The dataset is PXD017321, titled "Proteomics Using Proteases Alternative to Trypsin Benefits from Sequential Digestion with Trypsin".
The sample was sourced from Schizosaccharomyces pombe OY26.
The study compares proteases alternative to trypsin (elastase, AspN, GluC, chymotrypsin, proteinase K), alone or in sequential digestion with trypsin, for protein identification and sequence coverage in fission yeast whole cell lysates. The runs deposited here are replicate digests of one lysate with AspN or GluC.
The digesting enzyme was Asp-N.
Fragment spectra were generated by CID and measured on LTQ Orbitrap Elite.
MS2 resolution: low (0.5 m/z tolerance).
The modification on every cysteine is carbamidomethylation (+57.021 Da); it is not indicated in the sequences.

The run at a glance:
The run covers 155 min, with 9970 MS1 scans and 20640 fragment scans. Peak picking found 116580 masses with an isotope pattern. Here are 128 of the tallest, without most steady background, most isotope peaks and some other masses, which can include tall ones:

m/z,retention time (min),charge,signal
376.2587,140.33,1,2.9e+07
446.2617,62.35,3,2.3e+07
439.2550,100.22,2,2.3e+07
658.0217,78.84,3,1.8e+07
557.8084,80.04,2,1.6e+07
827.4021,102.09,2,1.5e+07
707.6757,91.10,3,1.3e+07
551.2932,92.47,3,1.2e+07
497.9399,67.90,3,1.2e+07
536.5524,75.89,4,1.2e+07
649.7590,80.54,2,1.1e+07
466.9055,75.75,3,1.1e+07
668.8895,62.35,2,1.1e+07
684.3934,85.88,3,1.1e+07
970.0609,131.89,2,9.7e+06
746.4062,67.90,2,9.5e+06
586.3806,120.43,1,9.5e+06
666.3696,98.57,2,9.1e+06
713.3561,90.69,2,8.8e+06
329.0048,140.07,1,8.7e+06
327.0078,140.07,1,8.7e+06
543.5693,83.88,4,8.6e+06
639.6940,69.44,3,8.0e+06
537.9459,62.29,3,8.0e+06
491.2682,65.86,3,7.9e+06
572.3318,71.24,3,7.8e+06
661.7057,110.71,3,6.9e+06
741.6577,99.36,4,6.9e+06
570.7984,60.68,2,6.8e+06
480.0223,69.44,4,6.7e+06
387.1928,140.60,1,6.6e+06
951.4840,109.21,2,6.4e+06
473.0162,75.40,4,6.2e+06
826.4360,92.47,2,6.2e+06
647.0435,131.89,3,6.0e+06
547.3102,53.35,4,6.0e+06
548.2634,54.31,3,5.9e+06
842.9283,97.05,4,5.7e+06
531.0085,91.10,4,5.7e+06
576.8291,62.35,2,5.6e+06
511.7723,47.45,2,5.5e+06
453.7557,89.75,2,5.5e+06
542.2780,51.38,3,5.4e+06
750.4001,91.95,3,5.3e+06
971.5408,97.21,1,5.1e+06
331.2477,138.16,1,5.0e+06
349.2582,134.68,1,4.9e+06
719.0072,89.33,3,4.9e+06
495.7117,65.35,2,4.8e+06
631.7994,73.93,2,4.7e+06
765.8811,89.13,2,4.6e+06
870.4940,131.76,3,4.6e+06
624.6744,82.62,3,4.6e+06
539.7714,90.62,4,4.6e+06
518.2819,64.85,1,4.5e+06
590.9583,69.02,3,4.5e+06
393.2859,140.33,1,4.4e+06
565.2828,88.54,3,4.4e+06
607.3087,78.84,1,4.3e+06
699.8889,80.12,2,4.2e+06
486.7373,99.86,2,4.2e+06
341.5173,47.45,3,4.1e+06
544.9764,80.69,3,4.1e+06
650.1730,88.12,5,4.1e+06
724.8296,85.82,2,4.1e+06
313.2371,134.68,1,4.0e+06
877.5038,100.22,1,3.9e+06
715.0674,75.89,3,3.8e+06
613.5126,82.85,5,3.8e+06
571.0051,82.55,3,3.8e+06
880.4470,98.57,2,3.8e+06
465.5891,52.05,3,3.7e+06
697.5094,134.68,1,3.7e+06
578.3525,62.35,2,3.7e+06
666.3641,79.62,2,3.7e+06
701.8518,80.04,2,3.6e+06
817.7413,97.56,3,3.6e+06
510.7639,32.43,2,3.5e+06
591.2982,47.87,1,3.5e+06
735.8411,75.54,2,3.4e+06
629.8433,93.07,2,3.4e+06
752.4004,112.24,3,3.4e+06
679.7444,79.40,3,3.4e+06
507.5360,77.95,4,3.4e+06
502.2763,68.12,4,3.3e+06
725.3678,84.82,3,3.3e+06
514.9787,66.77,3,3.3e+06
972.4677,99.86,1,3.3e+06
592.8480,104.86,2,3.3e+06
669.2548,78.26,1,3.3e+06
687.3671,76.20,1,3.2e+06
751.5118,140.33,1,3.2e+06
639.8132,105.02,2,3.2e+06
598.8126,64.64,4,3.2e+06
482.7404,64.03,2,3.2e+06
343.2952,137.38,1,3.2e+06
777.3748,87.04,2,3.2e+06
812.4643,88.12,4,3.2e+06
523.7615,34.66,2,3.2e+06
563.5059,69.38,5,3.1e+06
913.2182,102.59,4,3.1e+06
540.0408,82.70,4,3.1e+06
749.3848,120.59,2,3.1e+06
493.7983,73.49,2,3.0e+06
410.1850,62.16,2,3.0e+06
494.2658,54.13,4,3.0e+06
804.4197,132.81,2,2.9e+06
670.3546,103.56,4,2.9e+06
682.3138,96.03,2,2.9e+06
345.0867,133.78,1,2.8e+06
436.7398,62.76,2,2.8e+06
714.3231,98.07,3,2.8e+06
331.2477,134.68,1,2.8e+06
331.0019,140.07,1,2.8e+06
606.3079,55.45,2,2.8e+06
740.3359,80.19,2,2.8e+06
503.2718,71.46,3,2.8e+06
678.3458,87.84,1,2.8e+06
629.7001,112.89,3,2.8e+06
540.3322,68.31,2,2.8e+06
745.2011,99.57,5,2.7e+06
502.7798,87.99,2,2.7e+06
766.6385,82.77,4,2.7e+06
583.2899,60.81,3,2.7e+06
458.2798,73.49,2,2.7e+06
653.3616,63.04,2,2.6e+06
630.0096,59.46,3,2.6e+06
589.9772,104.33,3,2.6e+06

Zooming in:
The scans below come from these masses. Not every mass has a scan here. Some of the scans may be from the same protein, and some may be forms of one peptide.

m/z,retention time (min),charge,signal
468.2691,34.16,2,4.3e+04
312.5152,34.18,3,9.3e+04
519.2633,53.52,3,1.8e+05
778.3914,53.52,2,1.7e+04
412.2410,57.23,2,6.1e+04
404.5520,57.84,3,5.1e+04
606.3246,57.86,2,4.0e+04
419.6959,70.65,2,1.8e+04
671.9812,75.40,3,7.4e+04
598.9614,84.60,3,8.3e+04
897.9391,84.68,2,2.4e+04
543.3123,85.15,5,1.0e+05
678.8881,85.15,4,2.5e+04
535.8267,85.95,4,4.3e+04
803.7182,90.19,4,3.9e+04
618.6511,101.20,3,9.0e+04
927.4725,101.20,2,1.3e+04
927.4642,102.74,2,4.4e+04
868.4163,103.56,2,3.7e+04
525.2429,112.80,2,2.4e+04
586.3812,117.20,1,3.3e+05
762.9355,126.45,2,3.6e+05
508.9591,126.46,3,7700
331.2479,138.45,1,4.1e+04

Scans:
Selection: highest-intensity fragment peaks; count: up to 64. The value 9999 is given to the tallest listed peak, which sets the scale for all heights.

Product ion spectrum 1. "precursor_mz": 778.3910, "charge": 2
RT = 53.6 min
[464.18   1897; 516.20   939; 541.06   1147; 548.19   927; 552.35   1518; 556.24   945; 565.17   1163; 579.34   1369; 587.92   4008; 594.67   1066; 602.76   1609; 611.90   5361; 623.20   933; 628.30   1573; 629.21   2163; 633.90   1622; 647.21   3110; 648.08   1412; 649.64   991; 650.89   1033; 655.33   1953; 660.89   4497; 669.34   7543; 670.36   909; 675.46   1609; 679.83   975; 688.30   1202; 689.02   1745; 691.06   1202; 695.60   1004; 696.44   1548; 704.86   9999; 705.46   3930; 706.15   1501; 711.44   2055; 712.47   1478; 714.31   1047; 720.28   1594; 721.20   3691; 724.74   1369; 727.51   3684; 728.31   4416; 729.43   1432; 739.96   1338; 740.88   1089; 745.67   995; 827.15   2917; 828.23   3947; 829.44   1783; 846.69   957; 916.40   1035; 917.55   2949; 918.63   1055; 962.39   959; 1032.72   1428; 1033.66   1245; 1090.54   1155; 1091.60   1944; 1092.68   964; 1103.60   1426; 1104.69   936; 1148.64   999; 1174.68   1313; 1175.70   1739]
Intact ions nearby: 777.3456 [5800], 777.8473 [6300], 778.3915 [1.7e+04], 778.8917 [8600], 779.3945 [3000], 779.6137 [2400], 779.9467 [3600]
Peaks accounted for:
y12++ 721.20
b5 675.46
b7 +EI 917.55
b8 +D 1032.72
b9 +A 1103.60
b10 +A 1174.68
b10++ 587.92
b11++ +Y 669.34
b12++ +A 704.86
b7 isotope 918.63
b9 isotope 1104.69
Call: DRFKKEIDAAYAE
Reliability: secure, 99%

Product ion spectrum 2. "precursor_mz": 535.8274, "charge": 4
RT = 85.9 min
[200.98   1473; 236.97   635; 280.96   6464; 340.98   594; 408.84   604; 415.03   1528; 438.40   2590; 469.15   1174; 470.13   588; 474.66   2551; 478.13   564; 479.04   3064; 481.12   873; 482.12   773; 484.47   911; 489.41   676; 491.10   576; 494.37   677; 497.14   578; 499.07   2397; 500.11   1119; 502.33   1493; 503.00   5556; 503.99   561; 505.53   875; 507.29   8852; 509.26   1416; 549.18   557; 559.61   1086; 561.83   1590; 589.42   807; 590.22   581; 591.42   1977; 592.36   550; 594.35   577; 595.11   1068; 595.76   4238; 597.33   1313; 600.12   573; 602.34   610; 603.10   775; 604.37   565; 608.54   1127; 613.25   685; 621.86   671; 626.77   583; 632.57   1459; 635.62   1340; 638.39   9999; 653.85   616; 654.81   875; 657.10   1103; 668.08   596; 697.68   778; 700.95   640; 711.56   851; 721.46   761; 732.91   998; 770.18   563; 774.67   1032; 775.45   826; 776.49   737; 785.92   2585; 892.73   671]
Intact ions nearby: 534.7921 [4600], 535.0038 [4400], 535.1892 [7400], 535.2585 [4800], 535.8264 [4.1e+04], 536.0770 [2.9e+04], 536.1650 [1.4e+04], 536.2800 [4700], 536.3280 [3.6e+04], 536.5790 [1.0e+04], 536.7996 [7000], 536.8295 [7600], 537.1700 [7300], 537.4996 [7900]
Peaks accounted for:
y5 591.42
y11++ 657.10
y11+++ 438.40
y12++ +E 721.46
y13++ +Q 785.92
y14+++ +I 561.83
y15++ +T 892.73
y15+++ 595.76
y16+++ +K 638.39
b7++ 415.03
b11++ 654.81
b12++ +L 711.56
b16+++ 635.62
a2 200.98
y5 isotope 592.36
Call: DIKTIQEIRPNLKLIKFA
Reliability: secure, 99%

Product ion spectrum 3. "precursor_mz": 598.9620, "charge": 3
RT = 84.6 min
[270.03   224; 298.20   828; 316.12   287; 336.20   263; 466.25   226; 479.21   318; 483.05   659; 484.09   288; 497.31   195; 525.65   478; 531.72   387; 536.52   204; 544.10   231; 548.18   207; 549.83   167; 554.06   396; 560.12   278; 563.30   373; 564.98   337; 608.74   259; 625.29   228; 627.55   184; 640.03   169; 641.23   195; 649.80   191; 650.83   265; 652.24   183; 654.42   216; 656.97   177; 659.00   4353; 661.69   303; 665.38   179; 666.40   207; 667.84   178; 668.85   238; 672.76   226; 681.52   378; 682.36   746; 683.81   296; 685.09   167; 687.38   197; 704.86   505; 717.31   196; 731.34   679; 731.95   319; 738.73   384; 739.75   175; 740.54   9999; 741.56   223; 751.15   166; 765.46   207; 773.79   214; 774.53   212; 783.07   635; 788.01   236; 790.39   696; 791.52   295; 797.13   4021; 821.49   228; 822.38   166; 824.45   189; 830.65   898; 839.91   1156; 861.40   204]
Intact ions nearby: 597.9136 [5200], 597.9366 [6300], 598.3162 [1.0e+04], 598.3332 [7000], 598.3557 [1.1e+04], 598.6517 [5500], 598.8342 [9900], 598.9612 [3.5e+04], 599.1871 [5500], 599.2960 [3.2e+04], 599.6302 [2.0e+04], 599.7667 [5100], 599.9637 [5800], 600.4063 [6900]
Peaks accounted for:
y9++ 564.98
y11++ +TS 659.00
y12++ +Y 740.54
y13++ +L 797.13
b3 +DSL 316.12
b4 +Y 479.21
b3-H2O 298.20
b14-H2O++ or b7 830.65
Call: DSLYTSYYHSHPILV
Reliability: secure, 99%

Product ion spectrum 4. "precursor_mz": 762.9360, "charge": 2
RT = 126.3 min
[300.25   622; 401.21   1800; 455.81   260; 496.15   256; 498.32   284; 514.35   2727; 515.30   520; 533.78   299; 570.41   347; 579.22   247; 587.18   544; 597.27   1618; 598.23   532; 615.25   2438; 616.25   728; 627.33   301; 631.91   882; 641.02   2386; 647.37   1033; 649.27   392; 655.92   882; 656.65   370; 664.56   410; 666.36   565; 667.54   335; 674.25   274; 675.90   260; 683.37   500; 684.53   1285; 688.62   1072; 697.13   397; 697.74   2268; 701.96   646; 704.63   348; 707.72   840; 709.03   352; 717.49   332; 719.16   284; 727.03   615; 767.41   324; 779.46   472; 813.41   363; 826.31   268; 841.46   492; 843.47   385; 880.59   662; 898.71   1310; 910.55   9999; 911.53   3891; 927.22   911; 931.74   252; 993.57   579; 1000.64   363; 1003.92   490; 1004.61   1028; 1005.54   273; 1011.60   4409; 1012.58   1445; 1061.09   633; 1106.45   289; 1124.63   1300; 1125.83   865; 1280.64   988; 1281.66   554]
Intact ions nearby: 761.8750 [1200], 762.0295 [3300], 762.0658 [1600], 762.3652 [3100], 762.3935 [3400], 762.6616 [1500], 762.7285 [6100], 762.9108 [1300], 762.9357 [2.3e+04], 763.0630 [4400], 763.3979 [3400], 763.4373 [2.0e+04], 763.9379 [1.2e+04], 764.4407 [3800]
Peaks accounted for:
y6 684.53
y8 +PE 910.55
y8++ 455.81
y9 +T 1011.60
y12++ +GEL 655.92
b6 615.25
b8 +PE 841.46
b12 1280.64
b12++ 641.02
y6-H2O 666.36
b5-H2O 496.15
b6-H2O 597.27
a6 587.18
y3 or b4 401.21
y4 or b5 514.35
y10 or b11 1124.63
b6-H2O isotope 598.23
b6 isotope 616.25
y8 isotope 911.53
y9 isotope 1012.58
b12 isotope 1281.66
Call: DVGELTPEGLLRII
Reliability: secure, 99%

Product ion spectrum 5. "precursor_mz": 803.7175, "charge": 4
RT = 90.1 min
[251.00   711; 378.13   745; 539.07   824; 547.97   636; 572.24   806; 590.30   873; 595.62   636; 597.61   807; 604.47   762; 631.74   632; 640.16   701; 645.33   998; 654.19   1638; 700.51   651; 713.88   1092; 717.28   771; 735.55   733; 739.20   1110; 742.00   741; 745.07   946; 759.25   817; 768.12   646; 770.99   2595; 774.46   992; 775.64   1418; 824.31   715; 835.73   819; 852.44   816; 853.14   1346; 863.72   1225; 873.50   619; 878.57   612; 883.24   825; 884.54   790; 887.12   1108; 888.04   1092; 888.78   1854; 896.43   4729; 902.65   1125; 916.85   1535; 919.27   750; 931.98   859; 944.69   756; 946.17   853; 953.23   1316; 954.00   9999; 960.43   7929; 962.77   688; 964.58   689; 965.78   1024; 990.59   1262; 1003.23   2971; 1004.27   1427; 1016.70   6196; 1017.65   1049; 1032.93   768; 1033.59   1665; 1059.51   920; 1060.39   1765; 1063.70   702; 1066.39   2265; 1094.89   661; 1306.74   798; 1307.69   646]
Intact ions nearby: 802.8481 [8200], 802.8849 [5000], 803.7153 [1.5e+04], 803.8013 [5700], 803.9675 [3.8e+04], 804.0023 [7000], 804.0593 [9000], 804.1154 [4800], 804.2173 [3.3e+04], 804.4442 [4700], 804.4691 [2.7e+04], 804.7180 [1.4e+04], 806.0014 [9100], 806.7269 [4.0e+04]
Peaks accounted for:
y9 873.50
y18++ 954.00
y19++ +V 1003.23
y20++ +I 1059.51
y28+++ 990.59
b6 700.51
b10 1094.89
b10++ 547.97
b11++ +I 604.47
b12 +V 1306.74
b12++ 654.19
b15++ +PNE 824.31
y18-H2O++ 944.69
b9-NH3 964.58
b16-H2O++ 863.72
b18-H2O++ 962.77
b27-H2O+++ 960.43
y6 or b5 572.24
y17-H2O++ or y17-NH3++ 896.43
b12 isotope 1307.69
Call: DQTKVKPLAIIVPNEPVVRKLATEQAGLSP
Reliability: probable, 90%

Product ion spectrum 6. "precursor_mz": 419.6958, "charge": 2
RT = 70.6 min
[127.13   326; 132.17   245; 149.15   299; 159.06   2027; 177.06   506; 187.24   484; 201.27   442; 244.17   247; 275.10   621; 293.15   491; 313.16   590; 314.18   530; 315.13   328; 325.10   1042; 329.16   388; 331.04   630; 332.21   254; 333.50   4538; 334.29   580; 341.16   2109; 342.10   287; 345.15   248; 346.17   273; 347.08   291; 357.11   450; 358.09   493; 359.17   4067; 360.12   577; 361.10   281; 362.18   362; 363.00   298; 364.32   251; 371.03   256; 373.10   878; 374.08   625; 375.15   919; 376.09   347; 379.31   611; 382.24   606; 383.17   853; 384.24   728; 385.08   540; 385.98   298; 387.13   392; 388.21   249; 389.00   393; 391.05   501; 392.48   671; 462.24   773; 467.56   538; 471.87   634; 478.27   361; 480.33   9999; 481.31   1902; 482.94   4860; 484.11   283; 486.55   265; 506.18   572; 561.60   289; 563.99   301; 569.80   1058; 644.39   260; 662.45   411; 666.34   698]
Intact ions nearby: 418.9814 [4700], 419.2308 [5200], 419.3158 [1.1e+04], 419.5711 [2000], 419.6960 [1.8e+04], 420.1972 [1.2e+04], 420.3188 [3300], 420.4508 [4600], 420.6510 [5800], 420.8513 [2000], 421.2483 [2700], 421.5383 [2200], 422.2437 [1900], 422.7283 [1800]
Peaks accounted for:
y2 +TG 177.06
y4 +FR 480.33
y5 +W 666.34
b3 +DGW 359.17
b4 +F 506.18
b5 +R 662.45
b3-H2O 341.16
b5-H2O 644.39
y3 or y5++ 333.50
immonium W 159.06
b3 isotope 360.12
y4 isotope 481.31
Call: DGWFRTG
Reliability: secure, 99%

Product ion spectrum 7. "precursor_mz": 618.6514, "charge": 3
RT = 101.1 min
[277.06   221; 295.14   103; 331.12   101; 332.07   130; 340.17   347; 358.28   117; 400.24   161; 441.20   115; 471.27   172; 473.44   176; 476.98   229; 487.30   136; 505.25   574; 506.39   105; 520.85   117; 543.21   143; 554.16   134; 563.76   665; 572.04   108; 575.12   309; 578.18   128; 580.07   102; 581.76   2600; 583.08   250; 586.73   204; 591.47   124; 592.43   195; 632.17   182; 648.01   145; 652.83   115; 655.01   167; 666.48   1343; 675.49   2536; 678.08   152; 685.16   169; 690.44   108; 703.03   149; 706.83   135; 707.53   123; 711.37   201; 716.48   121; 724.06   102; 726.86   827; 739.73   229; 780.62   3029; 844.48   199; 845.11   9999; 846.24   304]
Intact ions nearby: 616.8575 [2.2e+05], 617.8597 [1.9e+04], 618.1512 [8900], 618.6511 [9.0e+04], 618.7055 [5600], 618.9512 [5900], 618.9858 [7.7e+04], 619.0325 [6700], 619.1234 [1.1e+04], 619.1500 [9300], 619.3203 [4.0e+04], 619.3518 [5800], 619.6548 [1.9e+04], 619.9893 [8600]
Peaks accounted for:
y4 505.25
b12++ 675.49
b14++ +PL 780.62
b15++ +E 845.11
b15+++ 563.76
y2-H2O 277.06
b12-H2O++ 666.48
y4 isotope 506.39
Call: DGLIRIHDDNLSPLEF
Reliability: probable, 90%

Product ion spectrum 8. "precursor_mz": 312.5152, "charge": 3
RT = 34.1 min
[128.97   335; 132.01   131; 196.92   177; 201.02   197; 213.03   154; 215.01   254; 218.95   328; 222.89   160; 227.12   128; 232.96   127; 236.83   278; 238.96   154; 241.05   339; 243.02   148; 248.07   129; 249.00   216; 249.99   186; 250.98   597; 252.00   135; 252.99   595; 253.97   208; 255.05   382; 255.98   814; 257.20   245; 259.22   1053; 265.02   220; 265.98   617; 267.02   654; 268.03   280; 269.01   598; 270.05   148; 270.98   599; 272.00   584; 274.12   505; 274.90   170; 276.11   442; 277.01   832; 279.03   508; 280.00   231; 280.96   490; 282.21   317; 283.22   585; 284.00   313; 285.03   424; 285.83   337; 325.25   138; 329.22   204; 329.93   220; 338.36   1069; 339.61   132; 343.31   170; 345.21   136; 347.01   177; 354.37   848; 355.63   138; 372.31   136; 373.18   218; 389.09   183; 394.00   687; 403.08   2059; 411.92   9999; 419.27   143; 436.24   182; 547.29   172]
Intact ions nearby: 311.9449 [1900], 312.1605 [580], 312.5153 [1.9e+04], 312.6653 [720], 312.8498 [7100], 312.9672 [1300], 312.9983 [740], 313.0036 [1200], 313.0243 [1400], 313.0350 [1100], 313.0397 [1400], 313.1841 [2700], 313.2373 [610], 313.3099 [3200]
Peaks accounted for:
y4++ 259.22
b5++ 338.36
b6++ +E 403.08
Call: DRFKKEI
Reliability: secure, 99%

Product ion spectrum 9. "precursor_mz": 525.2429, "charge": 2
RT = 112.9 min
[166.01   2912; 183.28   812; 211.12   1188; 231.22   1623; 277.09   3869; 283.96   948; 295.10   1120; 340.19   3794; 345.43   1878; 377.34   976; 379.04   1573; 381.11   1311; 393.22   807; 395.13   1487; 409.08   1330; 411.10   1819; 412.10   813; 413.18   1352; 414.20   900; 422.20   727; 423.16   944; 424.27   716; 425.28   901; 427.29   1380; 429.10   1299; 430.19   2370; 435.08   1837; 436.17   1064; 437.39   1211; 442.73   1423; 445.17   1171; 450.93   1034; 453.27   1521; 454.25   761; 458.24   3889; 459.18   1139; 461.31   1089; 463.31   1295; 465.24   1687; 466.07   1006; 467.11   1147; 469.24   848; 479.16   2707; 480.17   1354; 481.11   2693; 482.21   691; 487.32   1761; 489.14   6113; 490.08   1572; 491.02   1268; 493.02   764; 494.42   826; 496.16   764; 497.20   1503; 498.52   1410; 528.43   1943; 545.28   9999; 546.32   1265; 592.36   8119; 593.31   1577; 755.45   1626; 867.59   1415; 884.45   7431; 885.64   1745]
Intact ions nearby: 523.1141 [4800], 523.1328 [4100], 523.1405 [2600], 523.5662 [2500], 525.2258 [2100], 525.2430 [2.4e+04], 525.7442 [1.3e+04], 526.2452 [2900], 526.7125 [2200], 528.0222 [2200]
Peaks accounted for:
y1 +F 166.01
y2 +E 295.10
y5 +SPL 592.36
b2 +DD 231.22
b4 +NL 458.24
b5 +S 545.28
b7 +PL 755.45
b8 +E 884.45
y4-H2O 487.32
b4 isotope 459.18
b5 isotope 546.32
y5 isotope 593.31
b8 isotope 885.64
Call: DDNLSPLEF
Reliability: secure, 99%

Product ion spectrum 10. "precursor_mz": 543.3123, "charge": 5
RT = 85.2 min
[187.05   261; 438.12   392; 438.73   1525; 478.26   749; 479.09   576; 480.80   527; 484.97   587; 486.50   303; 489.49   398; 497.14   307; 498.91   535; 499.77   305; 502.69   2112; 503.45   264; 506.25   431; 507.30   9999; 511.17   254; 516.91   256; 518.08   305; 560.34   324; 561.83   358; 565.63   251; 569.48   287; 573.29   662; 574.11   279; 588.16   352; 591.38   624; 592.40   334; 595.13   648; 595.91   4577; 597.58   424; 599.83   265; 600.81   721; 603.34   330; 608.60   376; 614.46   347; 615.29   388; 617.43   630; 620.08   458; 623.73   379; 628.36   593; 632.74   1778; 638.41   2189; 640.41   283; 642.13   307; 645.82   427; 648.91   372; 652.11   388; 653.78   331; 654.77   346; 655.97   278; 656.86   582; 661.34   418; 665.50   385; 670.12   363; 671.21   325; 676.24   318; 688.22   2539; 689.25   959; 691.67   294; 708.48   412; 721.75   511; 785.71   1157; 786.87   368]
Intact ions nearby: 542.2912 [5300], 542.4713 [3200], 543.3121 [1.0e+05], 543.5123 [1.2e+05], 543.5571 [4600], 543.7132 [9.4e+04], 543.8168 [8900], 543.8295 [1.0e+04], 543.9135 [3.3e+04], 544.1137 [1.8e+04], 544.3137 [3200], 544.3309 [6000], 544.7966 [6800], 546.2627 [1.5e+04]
Against scan 2, the neutral mass is about 572.24 Da heavier. The peaks in common include scan 2's y5, y11+++, y13++ and y16+++.
Peaks accounted for:
y4 478.26
y5 +L 591.38
y11+++ 438.73
y13++ +QE 785.71
y16+++ +KTI 638.41
b2 +DA 187.05
b6 688.22
b6 isotope 689.25
Call: DAKEEDIKTIQEIRPNLKLIKFA
Reliability: secure, 99%

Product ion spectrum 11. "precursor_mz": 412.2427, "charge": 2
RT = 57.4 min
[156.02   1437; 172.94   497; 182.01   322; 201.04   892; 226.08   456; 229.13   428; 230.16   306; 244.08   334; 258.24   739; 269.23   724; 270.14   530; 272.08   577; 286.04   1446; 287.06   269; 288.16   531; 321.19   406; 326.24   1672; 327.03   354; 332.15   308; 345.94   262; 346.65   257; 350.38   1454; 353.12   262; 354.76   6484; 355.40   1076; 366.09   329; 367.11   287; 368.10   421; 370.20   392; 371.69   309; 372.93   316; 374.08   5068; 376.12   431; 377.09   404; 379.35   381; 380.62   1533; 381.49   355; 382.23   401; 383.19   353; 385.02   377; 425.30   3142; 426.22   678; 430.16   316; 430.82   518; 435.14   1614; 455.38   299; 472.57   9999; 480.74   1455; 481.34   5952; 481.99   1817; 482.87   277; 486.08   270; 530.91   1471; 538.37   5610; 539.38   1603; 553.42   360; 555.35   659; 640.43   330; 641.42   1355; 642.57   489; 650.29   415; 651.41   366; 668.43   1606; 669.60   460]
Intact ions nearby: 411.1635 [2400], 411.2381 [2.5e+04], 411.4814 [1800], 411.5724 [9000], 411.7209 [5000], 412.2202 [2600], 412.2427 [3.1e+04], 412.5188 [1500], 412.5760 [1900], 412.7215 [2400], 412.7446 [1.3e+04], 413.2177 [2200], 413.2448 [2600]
Peaks accounted for:
y1 +H 156.02
y2 +I 269.23
y3 +R 425.30
y4 +I 538.37
y6++ +GL 354.76
b3 +DGL 286.04
b5 +IR 555.35
b6 +I 668.43
a3 258.24
y3 isotope 426.22
y4 isotope 539.38
b6 isotope 669.60
Call: DGLIRIH
Reliability: secure, 99%

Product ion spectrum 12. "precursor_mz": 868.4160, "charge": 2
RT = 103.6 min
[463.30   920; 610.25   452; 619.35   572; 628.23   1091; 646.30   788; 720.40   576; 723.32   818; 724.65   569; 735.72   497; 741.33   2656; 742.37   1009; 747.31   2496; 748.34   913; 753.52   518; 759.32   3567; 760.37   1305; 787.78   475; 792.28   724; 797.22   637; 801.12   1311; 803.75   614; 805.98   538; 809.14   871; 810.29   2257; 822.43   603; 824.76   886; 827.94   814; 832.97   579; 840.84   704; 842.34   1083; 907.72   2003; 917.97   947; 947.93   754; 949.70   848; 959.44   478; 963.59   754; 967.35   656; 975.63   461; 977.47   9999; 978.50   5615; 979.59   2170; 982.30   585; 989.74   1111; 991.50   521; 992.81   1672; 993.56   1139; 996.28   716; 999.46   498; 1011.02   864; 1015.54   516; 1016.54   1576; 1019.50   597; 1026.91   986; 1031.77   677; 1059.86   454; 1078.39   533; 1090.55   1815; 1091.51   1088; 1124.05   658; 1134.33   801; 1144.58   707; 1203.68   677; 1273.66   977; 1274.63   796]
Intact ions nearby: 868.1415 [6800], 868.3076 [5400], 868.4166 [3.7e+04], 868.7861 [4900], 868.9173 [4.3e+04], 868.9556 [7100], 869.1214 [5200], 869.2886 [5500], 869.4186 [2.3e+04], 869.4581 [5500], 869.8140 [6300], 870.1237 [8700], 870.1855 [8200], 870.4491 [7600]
Peaks accounted for:
y5 619.35
y6 +T 720.40
y8 +PC 977.47
y9 +L 1090.55
y10 +L 1203.68
b7 646.30
b8 +L 759.32
b10 +PC 1016.54
y8-H2O 959.44
y11-NH3 1273.66
b7-H2O 628.23
b8-H2O 741.33
b8-H2O isotope 742.37
b8 isotope 760.37
y8 isotope 978.50
y9 isotope 1091.51
y11-NH3 isotope 1274.63
Call: DDSAGSLLPCTEMKLV
Reliability: probable, 90%

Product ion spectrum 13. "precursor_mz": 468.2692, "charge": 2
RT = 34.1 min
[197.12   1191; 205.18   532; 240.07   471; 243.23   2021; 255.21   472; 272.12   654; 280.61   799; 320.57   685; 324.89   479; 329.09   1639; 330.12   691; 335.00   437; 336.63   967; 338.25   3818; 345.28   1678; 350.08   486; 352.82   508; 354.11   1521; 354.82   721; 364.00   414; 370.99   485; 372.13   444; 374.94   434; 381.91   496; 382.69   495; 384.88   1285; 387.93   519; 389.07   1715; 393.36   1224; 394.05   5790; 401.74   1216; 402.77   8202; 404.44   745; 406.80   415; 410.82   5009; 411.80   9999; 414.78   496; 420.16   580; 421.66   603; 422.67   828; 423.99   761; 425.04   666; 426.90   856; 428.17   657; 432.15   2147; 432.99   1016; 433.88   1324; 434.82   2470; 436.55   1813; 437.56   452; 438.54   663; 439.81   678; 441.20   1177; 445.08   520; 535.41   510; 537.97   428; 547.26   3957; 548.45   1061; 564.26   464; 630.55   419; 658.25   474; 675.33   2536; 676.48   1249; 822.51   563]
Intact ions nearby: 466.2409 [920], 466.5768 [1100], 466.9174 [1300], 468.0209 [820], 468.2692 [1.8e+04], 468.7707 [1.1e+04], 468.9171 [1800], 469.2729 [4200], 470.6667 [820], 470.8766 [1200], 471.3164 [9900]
Peaks accounted for:
y3 +KEI 389.07
y6++ +RFK 410.82
b2 +DR 272.12
b4 +FK 547.26
b5 +K 675.33
b5++ 338.25
b6++ +E 402.77
b2-NH3 255.21
b5-NH3 658.25
b4 isotope 548.45
b5 isotope 676.48
Call: DRFKKEI
Reliability: secure, 98%

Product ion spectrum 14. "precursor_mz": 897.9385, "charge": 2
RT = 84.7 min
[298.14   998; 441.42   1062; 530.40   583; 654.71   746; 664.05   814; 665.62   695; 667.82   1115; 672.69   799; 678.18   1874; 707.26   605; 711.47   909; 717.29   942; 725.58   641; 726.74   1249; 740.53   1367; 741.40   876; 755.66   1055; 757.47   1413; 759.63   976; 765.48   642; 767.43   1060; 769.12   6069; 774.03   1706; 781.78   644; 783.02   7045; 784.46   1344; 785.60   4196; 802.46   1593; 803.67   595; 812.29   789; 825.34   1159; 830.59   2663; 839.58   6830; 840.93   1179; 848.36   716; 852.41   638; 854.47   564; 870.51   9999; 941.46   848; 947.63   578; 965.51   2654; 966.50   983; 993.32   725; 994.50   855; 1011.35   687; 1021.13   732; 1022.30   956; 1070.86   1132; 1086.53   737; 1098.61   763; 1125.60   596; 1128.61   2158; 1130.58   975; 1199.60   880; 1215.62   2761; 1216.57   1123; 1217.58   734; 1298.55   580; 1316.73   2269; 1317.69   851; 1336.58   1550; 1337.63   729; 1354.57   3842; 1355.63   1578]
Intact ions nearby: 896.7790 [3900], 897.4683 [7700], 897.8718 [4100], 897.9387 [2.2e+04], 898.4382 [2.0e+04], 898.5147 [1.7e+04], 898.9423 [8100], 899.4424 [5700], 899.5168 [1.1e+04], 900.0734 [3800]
Peaks accounted for:
y4 441.42
y7 +HSH 802.46
y8 +Y 965.51
y9 +Y 1128.61
y10 +S 1215.62
y11 +T 1316.73
y12++ +Y 740.53
b8 993.32
b9 +H 1130.58
b11 +SH 1354.57
b13++ +PI 783.02
b14++ +L 839.58
y7-H2O 784.46
y8-H2O 947.63
y11-H2O 1298.55
b3-H2O 298.14
b7-H2O 812.29
b10-H2O 1199.60
b11-H2O 1336.58
y8 isotope 966.50
y10 isotope 1216.57
y11 isotope 1317.69
b11-H2O isotope 1337.63
b11 isotope 1355.63
Call: DSLYTSYYHSHPILV
Reliability: secure, 99%

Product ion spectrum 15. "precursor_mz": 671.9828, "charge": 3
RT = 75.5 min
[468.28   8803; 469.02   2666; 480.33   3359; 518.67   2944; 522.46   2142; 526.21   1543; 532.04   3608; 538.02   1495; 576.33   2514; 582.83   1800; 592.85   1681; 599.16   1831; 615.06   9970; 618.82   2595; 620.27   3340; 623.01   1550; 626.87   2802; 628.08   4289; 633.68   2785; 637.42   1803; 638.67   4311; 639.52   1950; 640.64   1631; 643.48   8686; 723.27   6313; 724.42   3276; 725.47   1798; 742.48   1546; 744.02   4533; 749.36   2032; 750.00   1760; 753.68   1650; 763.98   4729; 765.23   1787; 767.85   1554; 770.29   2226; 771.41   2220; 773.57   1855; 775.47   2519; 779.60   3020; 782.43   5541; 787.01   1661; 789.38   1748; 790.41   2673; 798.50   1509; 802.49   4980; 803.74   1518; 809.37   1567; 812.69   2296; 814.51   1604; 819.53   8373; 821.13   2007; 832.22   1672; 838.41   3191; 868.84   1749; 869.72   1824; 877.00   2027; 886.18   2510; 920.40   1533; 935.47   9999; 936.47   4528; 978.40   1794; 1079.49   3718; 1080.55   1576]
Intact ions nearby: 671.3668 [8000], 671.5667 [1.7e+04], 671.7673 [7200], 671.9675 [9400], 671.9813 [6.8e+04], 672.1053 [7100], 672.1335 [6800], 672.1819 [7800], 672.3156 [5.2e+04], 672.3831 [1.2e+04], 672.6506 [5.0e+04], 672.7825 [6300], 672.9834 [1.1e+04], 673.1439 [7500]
Peaks accounted for:
y4 480.33
y6 +GW 723.27
y7 +D 838.41
y8 +P 935.47
y8++ 468.28
y9++ +T 518.67
y15++ 886.18
b8 978.40
b9 +T 1079.49
b13++ 767.85
y6 isotope 724.42
y8 isotope 936.47
b9 isotope 1080.55
Call: DKENKESFTPDGWFRTG
Reliability: secure, 99%

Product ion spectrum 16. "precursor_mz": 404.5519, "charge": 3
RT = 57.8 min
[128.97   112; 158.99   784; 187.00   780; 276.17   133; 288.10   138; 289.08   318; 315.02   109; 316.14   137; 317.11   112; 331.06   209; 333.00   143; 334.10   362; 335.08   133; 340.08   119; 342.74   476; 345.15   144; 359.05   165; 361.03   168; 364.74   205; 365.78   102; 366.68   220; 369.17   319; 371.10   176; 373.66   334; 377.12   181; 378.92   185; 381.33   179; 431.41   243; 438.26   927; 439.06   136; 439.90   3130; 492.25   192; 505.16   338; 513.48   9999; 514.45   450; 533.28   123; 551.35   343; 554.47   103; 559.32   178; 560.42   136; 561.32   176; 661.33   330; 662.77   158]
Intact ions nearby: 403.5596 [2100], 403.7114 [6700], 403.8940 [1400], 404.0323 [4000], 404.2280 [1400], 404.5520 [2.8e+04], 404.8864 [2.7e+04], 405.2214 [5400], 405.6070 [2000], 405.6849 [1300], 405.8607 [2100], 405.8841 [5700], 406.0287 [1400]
Peaks accounted for:
y4 438.26
y5 +L 551.35
y8++ +AKQ 439.90
y9++ +F 513.48
b2 +DA 187.00
b3 +F 334.10
b6 +AKQ 661.33
a2 158.99
Call: DAFAKQLGYAK
Reliability: secure, 99%

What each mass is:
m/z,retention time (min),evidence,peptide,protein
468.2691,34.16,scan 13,DRFKKEI,lcf1
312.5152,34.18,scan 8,DRFKKEI,lcf1
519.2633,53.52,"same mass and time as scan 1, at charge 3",DRFKKEIDAAYAE,lcf1
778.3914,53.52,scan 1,DRFKKEIDAAYAE,lcf1
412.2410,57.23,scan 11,DGLIRIH,SPAC3H1.05
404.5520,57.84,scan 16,DAFAKQLGYAK,SPAC3H1.05
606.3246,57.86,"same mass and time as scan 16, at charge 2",DAFAKQLGYAK,SPAC3H1.05
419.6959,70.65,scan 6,DGWFRTG,lcf1
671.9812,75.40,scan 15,DKENKESFTPDGWFRTG,lcf1
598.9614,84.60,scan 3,DSLYTSYYHSHPILV,SPAC3H1.05
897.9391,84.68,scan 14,DSLYTSYYHSHPILV,SPAC3H1.05
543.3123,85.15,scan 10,DAKEEDIKTIQEIRPNLKLIKFA,lcf1
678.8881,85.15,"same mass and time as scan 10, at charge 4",DAKEEDIKTIQEIRPNLKLIKFA,lcf1
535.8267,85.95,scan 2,DIKTIQEIRPNLKLIKFA,lcf1
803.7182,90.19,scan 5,DQTKVKPLAIIVPNEPVVRKLATEQAGLSP,lcf1
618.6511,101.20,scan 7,DGLIRIHDDNLSPLEF,SPAC3H1.05
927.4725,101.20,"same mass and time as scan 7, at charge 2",DGLIRIHDDNLSPLEF,SPAC3H1.05
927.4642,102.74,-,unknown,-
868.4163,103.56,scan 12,DDSAGSLLPCTEMKLV,lcf1
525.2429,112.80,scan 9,DDNLSPLEF,SPAC3H1.05
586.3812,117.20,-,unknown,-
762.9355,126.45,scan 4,DVGELTPEGLLRII,lcf1
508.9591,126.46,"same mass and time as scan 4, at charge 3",DVGELTPEGLLRII,lcf1
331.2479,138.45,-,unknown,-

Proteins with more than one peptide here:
- Scans 1, 2, 4, 5, 6, 8, 10, 12, 13 and 15: 9 peptides of Long-chain-fatty-acid--CoA ligase 1 (lcf1, O60135). These scans cover residues 200-222, 453-468, 501-531, 569-598 and 664-676 of its 676 residues.
- Scans 3, 7, 9, 11, 14 and 16: 5 peptides of Probable CAAX prenyl protease 1 (SPAC3H1.05, Q10071). These scans cover residues 415-425 and 429-459 of its 474 residues.